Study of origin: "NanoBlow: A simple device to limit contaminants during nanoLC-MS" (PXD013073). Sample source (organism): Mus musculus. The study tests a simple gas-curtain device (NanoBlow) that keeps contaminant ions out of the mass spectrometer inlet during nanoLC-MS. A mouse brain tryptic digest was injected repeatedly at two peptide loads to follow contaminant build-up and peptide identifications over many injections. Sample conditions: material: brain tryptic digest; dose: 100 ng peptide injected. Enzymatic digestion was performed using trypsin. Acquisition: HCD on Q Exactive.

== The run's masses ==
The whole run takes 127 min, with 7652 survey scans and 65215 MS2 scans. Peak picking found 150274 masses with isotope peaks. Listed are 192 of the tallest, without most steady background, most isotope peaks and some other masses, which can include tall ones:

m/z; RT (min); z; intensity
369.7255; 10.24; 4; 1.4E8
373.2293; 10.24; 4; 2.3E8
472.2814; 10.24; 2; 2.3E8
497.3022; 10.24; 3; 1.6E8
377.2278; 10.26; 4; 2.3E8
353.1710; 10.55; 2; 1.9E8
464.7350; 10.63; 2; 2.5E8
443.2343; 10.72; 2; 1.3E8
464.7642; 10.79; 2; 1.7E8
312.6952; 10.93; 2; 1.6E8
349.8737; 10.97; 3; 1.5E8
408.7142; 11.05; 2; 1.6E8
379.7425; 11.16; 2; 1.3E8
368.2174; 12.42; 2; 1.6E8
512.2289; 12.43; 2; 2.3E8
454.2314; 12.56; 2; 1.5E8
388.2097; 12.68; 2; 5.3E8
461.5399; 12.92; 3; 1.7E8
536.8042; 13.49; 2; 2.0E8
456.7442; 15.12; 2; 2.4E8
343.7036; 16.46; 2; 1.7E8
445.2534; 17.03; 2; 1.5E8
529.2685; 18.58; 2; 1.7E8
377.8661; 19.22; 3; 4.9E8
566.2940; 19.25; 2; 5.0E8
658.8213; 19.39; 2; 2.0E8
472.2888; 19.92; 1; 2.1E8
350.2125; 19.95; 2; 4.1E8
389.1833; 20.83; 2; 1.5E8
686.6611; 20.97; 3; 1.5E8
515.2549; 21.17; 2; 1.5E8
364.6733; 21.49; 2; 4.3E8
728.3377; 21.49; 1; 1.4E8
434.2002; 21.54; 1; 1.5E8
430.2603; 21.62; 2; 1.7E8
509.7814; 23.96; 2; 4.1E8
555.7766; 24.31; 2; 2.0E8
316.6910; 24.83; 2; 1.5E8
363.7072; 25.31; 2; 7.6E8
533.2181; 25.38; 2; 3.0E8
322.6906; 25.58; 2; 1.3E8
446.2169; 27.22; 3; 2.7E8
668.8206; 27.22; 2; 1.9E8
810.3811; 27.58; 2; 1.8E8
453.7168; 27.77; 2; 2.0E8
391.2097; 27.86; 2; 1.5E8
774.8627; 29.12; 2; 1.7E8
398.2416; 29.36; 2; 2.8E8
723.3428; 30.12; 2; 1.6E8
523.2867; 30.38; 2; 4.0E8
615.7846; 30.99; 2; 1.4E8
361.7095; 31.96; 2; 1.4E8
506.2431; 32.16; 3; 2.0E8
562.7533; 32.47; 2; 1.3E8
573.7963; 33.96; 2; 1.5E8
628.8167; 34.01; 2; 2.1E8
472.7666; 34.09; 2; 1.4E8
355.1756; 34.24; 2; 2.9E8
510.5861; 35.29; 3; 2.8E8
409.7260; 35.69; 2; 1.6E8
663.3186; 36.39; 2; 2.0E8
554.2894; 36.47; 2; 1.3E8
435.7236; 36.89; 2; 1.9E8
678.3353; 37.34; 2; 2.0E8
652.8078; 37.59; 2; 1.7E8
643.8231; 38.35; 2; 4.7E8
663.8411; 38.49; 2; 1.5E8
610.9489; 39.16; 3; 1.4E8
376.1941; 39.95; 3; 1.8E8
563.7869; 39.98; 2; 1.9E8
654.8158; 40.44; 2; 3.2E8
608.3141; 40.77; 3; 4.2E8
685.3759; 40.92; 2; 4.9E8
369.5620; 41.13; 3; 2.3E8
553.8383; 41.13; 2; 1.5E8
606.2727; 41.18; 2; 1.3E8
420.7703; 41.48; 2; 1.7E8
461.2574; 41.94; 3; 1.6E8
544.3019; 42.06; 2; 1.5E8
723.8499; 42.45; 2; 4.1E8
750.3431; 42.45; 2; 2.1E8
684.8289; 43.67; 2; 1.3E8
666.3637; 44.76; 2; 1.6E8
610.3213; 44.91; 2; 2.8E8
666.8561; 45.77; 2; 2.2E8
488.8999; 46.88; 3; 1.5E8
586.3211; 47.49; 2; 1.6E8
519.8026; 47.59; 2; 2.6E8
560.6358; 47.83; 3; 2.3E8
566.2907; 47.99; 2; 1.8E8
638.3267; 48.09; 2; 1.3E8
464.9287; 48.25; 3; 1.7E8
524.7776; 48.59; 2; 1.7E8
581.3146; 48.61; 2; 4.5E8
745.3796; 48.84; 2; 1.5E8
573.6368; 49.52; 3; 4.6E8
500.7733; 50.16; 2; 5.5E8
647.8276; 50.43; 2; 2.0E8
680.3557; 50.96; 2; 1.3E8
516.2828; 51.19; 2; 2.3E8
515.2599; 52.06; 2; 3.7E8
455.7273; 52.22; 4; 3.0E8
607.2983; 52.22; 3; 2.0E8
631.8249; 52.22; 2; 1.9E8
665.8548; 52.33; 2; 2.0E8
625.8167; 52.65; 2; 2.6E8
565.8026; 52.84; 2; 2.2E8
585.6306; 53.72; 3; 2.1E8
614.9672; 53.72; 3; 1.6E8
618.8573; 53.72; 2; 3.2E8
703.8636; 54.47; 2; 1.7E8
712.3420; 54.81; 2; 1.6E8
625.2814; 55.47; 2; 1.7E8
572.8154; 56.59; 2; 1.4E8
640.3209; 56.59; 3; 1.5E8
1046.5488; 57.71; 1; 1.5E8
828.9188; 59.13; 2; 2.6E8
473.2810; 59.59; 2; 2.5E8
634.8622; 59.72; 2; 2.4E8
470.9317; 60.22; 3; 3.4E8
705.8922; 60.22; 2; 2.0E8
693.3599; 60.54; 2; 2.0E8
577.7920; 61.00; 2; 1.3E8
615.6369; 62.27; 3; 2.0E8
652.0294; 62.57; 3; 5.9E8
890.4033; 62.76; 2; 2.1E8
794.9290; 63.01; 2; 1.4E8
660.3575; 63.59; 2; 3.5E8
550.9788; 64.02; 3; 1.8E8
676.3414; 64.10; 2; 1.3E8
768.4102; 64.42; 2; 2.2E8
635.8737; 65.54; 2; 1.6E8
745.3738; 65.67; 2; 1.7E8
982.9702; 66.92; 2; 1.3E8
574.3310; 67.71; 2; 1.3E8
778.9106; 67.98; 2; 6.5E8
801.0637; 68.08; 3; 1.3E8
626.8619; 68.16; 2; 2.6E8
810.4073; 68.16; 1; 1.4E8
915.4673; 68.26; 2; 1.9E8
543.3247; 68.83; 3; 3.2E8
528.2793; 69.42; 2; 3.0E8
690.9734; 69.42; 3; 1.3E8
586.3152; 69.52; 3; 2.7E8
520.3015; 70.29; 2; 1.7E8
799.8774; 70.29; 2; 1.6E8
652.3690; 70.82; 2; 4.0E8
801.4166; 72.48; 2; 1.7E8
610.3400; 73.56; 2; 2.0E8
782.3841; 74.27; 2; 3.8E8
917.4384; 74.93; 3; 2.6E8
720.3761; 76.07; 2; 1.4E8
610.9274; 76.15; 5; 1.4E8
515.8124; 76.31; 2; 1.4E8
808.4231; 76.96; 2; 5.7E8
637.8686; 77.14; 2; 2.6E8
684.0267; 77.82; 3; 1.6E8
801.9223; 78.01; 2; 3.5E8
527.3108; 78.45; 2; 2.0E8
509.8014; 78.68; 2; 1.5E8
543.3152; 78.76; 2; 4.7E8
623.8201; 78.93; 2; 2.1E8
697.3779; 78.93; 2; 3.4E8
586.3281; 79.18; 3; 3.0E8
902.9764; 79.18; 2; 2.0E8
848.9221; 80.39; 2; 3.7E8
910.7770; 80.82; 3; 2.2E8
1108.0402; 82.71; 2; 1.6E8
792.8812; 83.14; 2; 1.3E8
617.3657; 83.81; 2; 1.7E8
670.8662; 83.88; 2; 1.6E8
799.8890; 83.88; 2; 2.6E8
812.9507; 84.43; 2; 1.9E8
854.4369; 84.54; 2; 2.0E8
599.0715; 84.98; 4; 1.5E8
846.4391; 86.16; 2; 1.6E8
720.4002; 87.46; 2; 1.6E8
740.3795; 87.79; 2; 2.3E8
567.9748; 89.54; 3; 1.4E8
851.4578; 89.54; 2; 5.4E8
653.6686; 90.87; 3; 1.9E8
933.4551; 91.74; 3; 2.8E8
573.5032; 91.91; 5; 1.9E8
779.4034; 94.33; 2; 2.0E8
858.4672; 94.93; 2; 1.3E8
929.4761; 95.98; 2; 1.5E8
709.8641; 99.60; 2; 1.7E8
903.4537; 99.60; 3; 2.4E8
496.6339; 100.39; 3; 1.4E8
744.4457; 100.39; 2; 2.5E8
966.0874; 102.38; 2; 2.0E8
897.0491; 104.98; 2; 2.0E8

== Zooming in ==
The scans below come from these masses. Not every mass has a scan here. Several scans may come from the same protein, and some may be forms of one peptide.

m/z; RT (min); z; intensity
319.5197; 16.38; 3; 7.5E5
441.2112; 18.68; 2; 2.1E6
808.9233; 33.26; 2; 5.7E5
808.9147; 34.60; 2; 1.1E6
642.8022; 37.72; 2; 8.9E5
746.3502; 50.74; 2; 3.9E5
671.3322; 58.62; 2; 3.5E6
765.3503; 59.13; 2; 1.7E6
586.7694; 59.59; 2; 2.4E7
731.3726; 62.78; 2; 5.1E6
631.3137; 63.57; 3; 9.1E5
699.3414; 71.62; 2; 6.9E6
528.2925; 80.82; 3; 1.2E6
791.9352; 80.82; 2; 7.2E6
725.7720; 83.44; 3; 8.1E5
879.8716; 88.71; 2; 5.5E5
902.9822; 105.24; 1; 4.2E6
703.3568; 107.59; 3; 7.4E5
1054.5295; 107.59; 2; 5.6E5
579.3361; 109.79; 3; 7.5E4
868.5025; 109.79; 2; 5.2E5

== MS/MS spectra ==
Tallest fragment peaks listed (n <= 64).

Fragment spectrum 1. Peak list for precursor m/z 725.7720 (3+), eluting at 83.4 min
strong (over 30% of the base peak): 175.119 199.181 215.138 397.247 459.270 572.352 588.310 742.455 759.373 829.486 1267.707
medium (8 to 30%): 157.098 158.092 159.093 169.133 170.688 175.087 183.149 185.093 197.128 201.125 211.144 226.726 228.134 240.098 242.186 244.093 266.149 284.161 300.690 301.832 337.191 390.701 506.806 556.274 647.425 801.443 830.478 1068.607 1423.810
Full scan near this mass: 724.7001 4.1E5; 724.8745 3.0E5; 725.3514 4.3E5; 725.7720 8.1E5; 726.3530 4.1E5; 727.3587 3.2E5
Peptide call: no peptide assigned

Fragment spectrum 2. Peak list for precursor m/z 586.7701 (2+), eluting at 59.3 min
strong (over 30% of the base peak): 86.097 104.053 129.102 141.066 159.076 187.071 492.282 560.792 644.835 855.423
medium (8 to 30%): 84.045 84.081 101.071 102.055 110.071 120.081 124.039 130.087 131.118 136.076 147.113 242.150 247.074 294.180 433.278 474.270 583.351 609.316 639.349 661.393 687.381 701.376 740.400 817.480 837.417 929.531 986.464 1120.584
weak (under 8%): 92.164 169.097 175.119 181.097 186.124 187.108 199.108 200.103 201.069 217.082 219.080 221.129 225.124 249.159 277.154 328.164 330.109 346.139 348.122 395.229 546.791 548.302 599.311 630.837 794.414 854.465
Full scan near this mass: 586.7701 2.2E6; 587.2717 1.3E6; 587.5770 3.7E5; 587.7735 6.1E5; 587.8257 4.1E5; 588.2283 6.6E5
Peptide call: GEMDTFPTFK (99%)
From: ATP synthase peripheral stalk subunit F6, mitochondrial (Atp5pf, P97450)
Peak labels:
- 84.05: imm(E-H2O)
- 84.08: imm(K-NH3)
- 102.06: imm(E)
- 104.05: imm(M)
- 120.08: imm(F)
- 129.10: y1-H2O
- 130.09: y1-NH3
- 147.11: y1
- 159.08: a2
- 181.10: int(PT-H2O)
- 187.07: b2
- 199.11: int(PT)
- 217.08: int(DT)
- 219.08: int(MD-CO)
- 247.07: int(MD)
- 277.15: y2-NH3
- 294.18: y2
- 330.11: int(MDT-H2O)
- 348.12: int(MDT)
- 395.23: y3
- 474.27: y4-H2O
- 492.28: y4
- 639.35: y5
- 740.40: y6
- 837.42: y7-H2O
- 855.42: y7
- 986.46: y8
Probably co-isolated: RLEAELAAHEPAIQGVLDTGKK/4 at m/z 587.33, with y4 433.28, y5 548.30, b5 599.31, y6 661.39, y8 817.48

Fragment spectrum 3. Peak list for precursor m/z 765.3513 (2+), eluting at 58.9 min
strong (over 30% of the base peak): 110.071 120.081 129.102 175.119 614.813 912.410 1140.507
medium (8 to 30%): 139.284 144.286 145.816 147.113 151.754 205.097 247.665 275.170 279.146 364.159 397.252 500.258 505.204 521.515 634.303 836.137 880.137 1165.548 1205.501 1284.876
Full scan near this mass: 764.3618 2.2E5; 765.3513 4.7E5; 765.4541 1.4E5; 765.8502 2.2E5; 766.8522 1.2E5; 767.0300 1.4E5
Peptide call: FGGQDIFMTEEQK (99%)
From: Sodium channel protein type 2 subunit alpha (Scn2a, B1AWN6) (or a close relative)
Peak labels:
- 120.08: imm(F)
- 129.10: y1-H2O
- 147.11: y1
- 205.10: b2
- 275.17: y2
- 505.20: b5
- 634.30: y5
- 912.41: y7
- 1140.51: y9

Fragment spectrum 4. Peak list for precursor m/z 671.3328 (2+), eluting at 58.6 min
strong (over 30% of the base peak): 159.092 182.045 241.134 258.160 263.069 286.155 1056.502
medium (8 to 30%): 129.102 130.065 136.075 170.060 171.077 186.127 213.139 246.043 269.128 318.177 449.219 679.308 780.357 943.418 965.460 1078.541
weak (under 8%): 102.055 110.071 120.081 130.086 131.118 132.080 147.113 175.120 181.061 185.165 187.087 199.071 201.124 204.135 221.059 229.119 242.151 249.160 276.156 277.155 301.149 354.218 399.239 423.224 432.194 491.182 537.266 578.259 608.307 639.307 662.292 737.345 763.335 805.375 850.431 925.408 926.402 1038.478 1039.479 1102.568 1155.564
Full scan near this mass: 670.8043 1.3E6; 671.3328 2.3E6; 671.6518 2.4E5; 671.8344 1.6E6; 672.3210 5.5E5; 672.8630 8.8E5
Peptide call: WVIYTTEMNGK (99%)
From: NADH dehydrogenase [ubiquinone] 1 alpha subcomplex subunit 12 (Ndufa12, Q7TMF3)
Peak labels:
- 102.06: imm(E)
- 129.10: y1-H2O
- 130.09: y1-NH3
- 136.08: imm(Y)
- 147.11: y1
- 159.09: imm(W)
- 204.14: y2
- 249.16: int(IY-CO)
- 258.16: a2
- 277.16: int(IY)
- 286.16: b2
- 301.15: y3-NH3
- 318.18: y3
- 399.24: b3
- 432.19: y4-NH3
- 449.22: y4
- 578.26: y5
- 679.31: y6
- 763.34: y7-NH3
- 780.36: y7
- 925.41: y8-H2O
- 943.42: y8
- 1039.48: y9-NH3
- 1056.50: y9
- 1155.56: y10

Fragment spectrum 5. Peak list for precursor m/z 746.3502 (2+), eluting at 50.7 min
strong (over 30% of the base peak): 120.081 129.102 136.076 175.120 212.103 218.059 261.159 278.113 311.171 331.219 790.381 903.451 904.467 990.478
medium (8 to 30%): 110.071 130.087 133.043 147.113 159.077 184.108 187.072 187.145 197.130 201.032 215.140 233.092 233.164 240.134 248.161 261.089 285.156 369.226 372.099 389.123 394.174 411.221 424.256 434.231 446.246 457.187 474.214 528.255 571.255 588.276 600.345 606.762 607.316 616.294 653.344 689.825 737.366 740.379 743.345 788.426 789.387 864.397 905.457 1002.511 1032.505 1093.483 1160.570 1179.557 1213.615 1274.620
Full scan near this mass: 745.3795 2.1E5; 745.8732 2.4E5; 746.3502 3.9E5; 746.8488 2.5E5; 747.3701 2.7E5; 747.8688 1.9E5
Peptide call: GC(cam)NGLSYSLEYTK (99%)
From: Iron-sulfur cluster assembly 1 homolog, mitochondrial (Isca1, Q9D924)
Peak labels:
- 129.10: y1-H2O
- 130.09: y1-NH3
- 133.04: imm(C(cam))
- 136.08: imm(Y)
- 147.11: y1
- 218.06: b2
- 248.16: y2
- 285.16: int(NGL)
- 372.10: b4-NH3
- 389.12: b4
- 411.22: y3
- 653.34: y5
- 740.38: y6
- 903.45: y7
- 990.48: y8
- 1160.57: y10
- 1274.62: y11

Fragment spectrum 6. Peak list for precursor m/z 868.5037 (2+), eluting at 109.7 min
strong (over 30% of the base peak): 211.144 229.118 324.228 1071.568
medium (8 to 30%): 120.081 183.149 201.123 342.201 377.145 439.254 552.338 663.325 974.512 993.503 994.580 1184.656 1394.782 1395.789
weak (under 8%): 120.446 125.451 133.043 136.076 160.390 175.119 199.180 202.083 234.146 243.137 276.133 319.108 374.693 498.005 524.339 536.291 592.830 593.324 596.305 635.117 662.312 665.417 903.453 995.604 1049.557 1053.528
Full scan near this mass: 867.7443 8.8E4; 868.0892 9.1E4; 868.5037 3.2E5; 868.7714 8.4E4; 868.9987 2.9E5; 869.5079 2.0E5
Peptide call: DLLPLLPGAIAGEIESK (90%)
From: Integrin beta-8 (Itgb8, Q0VBD0)
Peak labels:
- 183.15: int(LP-CO)
- 201.12: a2
- 211.14: int(LP)
- 229.12: b2
- 234.15: y2
- 324.23: int(LLP)
- 342.20: b3
- 439.25: b4
- 536.29: y11++
- 552.34: b5
- 592.83: y12++
- 665.42: b6
- 974.51: y10
- 1071.57: y11
- 1184.66: y12
- 1394.78: y14
- 1395.79: y14 isotope

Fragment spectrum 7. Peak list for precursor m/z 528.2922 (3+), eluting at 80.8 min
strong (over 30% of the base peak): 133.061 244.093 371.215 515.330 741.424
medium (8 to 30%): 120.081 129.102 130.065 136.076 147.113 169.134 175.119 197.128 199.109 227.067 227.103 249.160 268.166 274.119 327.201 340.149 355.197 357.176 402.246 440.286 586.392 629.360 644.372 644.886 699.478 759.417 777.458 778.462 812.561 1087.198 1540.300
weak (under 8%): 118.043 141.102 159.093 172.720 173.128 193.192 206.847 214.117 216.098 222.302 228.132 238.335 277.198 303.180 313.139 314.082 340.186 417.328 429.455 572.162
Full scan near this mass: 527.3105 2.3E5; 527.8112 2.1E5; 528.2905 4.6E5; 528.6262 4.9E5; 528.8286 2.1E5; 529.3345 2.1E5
Peptide call: WSPVASTLPELVQR (99%)
From: Dynactin subunit 2 (Dctn2, Q99KJ8)
Peak labels:
- 159.09: imm(W)
- 175.12: y1
- 268.17: int(PVA)
- 274.12: b2
- 303.18: y2
- 340.19: int(LPE)
- 355.20: int(SPVA)
- 371.22: y6++
- 402.25: y3
- 515.33: y4
- 644.37: y5
- 741.42: y6
Probably co-isolated: DQLIVNLLK/2 at m/z 528.33, with y1 147.11, b2 244.09, b3 357.18, y5 586.39, y6 699.48, y7 812.56

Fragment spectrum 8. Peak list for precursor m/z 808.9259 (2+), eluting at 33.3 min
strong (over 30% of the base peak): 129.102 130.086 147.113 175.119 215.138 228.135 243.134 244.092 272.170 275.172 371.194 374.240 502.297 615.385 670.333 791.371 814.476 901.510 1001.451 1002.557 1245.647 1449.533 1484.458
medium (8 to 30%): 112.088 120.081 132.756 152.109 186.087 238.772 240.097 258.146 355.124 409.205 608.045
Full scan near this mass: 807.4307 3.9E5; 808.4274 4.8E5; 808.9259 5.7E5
Peptide call: no confident match

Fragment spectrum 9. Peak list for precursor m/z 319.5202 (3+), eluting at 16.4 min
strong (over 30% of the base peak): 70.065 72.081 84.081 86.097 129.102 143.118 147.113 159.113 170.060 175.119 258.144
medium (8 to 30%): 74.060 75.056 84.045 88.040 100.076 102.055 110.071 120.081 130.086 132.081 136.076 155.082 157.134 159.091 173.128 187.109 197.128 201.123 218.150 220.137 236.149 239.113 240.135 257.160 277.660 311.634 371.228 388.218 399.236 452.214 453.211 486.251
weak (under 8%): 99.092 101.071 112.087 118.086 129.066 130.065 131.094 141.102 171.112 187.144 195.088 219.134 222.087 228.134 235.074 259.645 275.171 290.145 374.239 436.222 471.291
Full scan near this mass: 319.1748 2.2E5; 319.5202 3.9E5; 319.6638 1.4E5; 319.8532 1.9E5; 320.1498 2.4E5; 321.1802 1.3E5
Peptide call: KELDPVQK (99%)
From: ATP synthase peripheral stalk subunit F6, mitochondrial (Atp5pf, P97450)
Peak labels:
- 70.07: imm(P)
- 72.08: imm(V)
- 74.06: y1++
- 84.05: imm(E-H2O)
- 84.08: imm(K-NH3)
- 86.10: imm(L/I)
- 88.04: imm(D)
- 101.07: imm(Q)
- 102.06: imm(E)
- 129.10: y1-H2O
- 130.09: y1-NH3
- 147.11: y1
- 236.15: y4++
- 240.14: b2-H2O
- 257.16: y2-H2O
- 258.14: b2
- 275.17: y2
- 371.23: b3
- 374.24: y3
- 471.29: y4
- 486.25: b4

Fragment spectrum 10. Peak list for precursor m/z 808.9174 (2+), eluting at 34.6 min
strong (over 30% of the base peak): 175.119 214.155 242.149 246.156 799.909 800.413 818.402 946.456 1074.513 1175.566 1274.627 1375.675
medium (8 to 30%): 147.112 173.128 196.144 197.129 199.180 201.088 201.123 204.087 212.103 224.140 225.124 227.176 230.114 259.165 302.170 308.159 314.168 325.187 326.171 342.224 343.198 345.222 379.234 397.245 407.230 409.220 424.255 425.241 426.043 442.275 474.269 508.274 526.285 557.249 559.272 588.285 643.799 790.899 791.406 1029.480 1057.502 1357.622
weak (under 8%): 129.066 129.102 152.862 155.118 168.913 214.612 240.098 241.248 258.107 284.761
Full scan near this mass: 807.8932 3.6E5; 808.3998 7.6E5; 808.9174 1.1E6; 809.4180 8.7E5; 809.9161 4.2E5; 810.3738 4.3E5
Peptide call: QLTVTQQSQEEVAR (99%)
From: Huntingtin-interacting protein 1-related protein (Hip1r, Q9JKY5)
Peak labels:
- 173.13: int(TV-CO)
- 175.12: y1
- 201.12: int(TV)
- 212.10: int(TQ-H2O)
- 214.16: a2
- 224.14: b2-H2O
- 225.12: b2-NH3
- 230.11: int(TQ)
- 240.10: int(QE-H2O)
- 242.15: b2
- 246.16: y2
- 258.11: int(QE)
- 302.17: int(TVT)
- 325.19: b3-H2O
- 326.17: b3-NH3
- 343.20: b3
- 345.22: y3
- 424.26: b4-H2O
- 425.24: b4-NH3
- 474.27: y4
- 526.29: b5-NH3
- 588.29: y10++
- 799.91: precursor-H2O++
- 800.41: precursor-NH3++
- 818.40: y7
- 946.46: y8
- 1057.50: y9-NH3
- 1074.51: y9
- 1175.57: y10
- 1274.63: y11
- 1375.68: y12

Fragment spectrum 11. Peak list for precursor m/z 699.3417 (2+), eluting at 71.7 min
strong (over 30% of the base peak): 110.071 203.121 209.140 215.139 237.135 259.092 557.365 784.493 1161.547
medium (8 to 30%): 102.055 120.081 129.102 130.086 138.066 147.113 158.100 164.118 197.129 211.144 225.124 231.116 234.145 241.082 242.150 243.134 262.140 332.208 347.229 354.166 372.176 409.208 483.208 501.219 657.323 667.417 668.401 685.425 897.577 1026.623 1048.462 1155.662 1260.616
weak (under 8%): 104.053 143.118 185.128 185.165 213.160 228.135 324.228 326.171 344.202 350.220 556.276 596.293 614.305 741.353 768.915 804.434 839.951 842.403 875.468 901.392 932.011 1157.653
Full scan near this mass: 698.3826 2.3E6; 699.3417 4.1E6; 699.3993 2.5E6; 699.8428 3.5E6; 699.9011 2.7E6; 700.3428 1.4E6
Peptide call: HVLFEDTFFDK (99%)
From: Synaptic vesicle glycoprotein 2B (Sv2b, Q8BG39)
Peak labels:
- 102.06: imm(E)
- 110.07: imm(H)
- 120.08: imm(F)
- 129.10: y1-H2O
- 130.09: y1-NH3
- 147.11: y1
- 185.17: int(VL-CO)
- 209.14: a2
- 213.16: int(VL)
- 237.14: b2
- 262.14: y2
- 332.21: b3-H2O
- 350.22: b3
- 409.21: y3
- 556.28: y4
- 657.32: y5
- 741.35: b6
- 842.40: b7
- 901.39: y7
- 1048.46: y8
- 1161.55: y9
- 1260.62: y10

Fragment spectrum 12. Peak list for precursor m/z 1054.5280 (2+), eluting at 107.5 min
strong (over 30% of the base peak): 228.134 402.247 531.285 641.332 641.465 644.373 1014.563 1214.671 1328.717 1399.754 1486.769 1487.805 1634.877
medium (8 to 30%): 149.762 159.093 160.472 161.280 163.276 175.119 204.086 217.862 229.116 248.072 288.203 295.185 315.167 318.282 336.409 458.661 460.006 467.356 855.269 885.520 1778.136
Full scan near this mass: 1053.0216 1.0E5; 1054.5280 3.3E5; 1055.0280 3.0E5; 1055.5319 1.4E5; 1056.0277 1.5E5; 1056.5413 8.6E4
Peptide call: INSC(cam)FSANTVEQIIENLR (99%)
From: 3-hydroxyisobutyryl-CoA hydrolase, mitochondrial (Hibch, Q8QZS1)
Peak labels:
- 175.12: y1
- 228.13: b2
- 248.07: int(SC(cam))
- 288.20: y2
- 315.17: b3
- 402.25: y3
- 531.29: y4
- 644.37: y5
- 885.52: y7
- 1014.56: y8
- 1214.67: y10
- 1328.72: y11
- 1399.75: y12
- 1486.77: y13

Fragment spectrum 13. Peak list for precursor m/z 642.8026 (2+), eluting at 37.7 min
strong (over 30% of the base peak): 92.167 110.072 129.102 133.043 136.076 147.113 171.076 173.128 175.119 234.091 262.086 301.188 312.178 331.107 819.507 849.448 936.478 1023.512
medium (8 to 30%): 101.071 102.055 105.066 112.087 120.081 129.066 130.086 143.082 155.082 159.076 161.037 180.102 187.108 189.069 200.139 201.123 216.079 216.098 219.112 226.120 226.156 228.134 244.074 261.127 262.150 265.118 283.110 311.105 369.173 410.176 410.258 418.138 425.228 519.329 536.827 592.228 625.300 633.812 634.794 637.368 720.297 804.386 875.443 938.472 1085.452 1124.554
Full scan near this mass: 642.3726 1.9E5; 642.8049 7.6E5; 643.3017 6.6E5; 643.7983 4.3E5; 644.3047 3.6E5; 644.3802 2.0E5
Peptide call: C(cam)TSSPDYLVSR (99%)
From: Huntingtin-interacting protein 1-related protein (Hip1r, Q9JKY5)
Peak labels:
- 112.09: imm(R-NH3)
- 133.04: a1
- 136.08: imm(Y)
- 175.12: y1
- 234.09: a2
- 244.07: b2-H2O
- 262.09: b2
- 262.15: y2
- 331.11: b3-H2O
- 418.14: b4-H2O
- 425.23: y7++
- 637.37: y5
- 849.45: y7
- 936.48: y8
- 1023.51: y9
- 1124.55: y10

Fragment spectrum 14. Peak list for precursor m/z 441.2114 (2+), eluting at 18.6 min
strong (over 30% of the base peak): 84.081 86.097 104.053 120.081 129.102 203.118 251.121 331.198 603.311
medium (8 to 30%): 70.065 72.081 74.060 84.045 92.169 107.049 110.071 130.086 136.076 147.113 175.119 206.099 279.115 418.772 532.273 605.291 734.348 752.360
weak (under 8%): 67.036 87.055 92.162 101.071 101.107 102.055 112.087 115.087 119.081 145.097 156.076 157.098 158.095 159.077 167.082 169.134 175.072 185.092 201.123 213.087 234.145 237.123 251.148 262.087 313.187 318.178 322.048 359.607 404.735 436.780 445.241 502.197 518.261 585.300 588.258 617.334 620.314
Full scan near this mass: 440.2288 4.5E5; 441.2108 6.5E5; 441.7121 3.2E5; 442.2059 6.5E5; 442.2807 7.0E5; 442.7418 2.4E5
Peptide call: FMASNPSK (98%)
From: Sodium channel protein type 2 subunit alpha (Scn2a, B1AWN6) (or a close relative)
Peak labels:
- 70.07: imm(P)
- 84.08: imm(K-NH3)
- 87.06: imm(N)
- 101.11: imm(K)
- 104.05: imm(M)
- 120.08: imm(F)
- 129.10: y1-H2O
- 130.09: y1-NH3
- 147.11: y1
- 157.10: int(PS-CO)
- 159.08: int(AS)
- 167.08: int(PS-H2O)
- 185.09: int(PS)
- 234.15: y2
- 251.12: a2
- 279.12: b2
- 313.19: y3-H2O
- 331.20: y3
- 445.24: y4
- 532.27: y5
- 585.30: y6-H2O
- 603.31: y6
- 734.35: y7

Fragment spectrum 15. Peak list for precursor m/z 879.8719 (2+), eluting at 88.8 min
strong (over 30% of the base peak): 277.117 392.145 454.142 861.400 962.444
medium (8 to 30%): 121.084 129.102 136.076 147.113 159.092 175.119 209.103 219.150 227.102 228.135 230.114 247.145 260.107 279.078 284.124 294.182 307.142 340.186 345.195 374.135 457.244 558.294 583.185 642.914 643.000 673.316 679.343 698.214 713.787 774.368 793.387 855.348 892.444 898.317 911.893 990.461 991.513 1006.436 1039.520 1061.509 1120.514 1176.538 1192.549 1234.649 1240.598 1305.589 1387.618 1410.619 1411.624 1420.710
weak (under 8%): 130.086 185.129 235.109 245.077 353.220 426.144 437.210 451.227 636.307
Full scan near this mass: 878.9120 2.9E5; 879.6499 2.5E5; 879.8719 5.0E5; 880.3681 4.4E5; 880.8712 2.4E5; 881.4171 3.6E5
Peptide call: C(pyrocam)YFEDVTSTDTYFK (70%)
From: Synaptic vesicle glycoprotein 2B (Sv2b, Q8BG39), if the peptide is right
Peak labels:
- 129.10: y1-H2O
- 130.09: y1-NH3
- 136.08: imm(Y)
- 147.11: y1
- 245.08: int(ED)
- 277.12: int(FE)
- 279.08: a2
- 294.18: y2
- 374.14: int(FED-H2O)
- 392.15: int(FED)
- 426.14: a3
- 454.14: b3
- 457.24: y3
- 558.29: y4
- 583.19: b4
- 673.32: y5
- 698.21: b5
- 774.37: y6
- 861.40: y7
- 898.32: b7
- 962.44: y8
- 1061.51: y9
- 1176.54: y10
- 1305.59: y11

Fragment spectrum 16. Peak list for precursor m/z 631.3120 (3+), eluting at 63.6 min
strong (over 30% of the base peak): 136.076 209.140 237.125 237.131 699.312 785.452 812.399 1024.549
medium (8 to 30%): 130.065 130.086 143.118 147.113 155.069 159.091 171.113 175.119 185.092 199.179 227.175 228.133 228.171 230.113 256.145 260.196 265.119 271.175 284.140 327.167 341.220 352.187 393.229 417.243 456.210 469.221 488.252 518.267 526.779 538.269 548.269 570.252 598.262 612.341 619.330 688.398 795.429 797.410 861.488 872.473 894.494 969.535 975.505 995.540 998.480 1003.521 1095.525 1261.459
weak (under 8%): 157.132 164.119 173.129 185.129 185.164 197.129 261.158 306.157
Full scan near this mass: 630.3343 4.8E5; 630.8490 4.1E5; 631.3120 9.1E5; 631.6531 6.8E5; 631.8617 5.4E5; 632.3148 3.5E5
Peptide call: VKPASAENPWLTEYMR (90%)
From: Centriole, cilia and spindle-associated protein (Ccsap, Q8QZT2)
Peak labels:
- 136.08: imm(Y)
- 159.09: imm(W)
- 175.12: y1
- 228.17: b2
- 230.11: int(ASA)
- 306.16: y2
- 327.17: int(PASA)
- 456.21: int(PASAE)
- 469.22: y3
- 548.27: y8++
- 570.25: int(PASAEN)
- 598.26: y4
- 699.31: y5
- 797.41: b8
- 812.40: y6
- 998.48: y7
- 1095.53: y8

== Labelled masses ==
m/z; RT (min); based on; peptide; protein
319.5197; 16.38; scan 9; KELDPVQK; Atp5pf
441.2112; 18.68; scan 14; FMASNPSK; Scn2a (or a close relative)
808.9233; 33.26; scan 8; not assigned; -
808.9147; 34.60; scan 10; QLTVTQQSQEEVAR; Hip1r
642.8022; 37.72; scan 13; C(cam)TSSPDYLVSR; Hip1r
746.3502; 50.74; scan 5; GC(cam)NGLSYSLEYTK; Isca1
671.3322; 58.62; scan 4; WVIYTTEMNGK; Ndufa12
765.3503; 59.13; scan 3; FGGQDIFMTEEQK; Scn2a (or a close relative)
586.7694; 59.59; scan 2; GEMDTFPTFK; Atp5pf
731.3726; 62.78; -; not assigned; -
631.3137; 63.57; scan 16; VKPASAENPWLTEYMR; Ccsap
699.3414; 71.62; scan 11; HVLFEDTFFDK; Sv2b
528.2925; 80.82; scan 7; WSPVASTLPELVQR; Dctn2
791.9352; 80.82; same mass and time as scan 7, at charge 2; WSPVASTLPELVQR; Dctn2
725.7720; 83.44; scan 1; not assigned; -
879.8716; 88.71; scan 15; C(pyrocam)YFEDVTSTDTYFK (uncertain); Sv2b, if the peptide is right
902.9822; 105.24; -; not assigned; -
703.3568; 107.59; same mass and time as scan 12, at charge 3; INSC(cam)FSANTVEQIIENLR; Hibch
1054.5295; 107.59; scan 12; INSC(cam)FSANTVEQIIENLR; Hibch
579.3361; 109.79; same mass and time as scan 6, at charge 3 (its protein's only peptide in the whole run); DLLPLLPGAIAGEIESK; Itgb8 (rests on one peptide)
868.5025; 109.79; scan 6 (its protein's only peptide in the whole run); DLLPLLPGAIAGEIESK; Itgb8 (rests on one peptide)

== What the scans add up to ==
- Scans 2 and 9: 2 peptides of ATP synthase peripheral stalk subunit F6, mitochondrial (Atp5pf, P97450). These scans cover residues 34-41 and 85-94 of its 108 residues.
- Scans 3 and 14: 2 peptides of Sodium channel protein type 2 subunit alpha (Scn2a, B1AWN6). These scans cover residues 1484-1496 and 1884-1891 of its 2006 residues. Each could also come from a close relative.
- Scans 10 and 13: 2 peptides of Huntingtin-interacting protein 1-related protein (Hip1r, Q9JKY5). These scans cover residues 474-487 and 650-660 of its 1068 residues.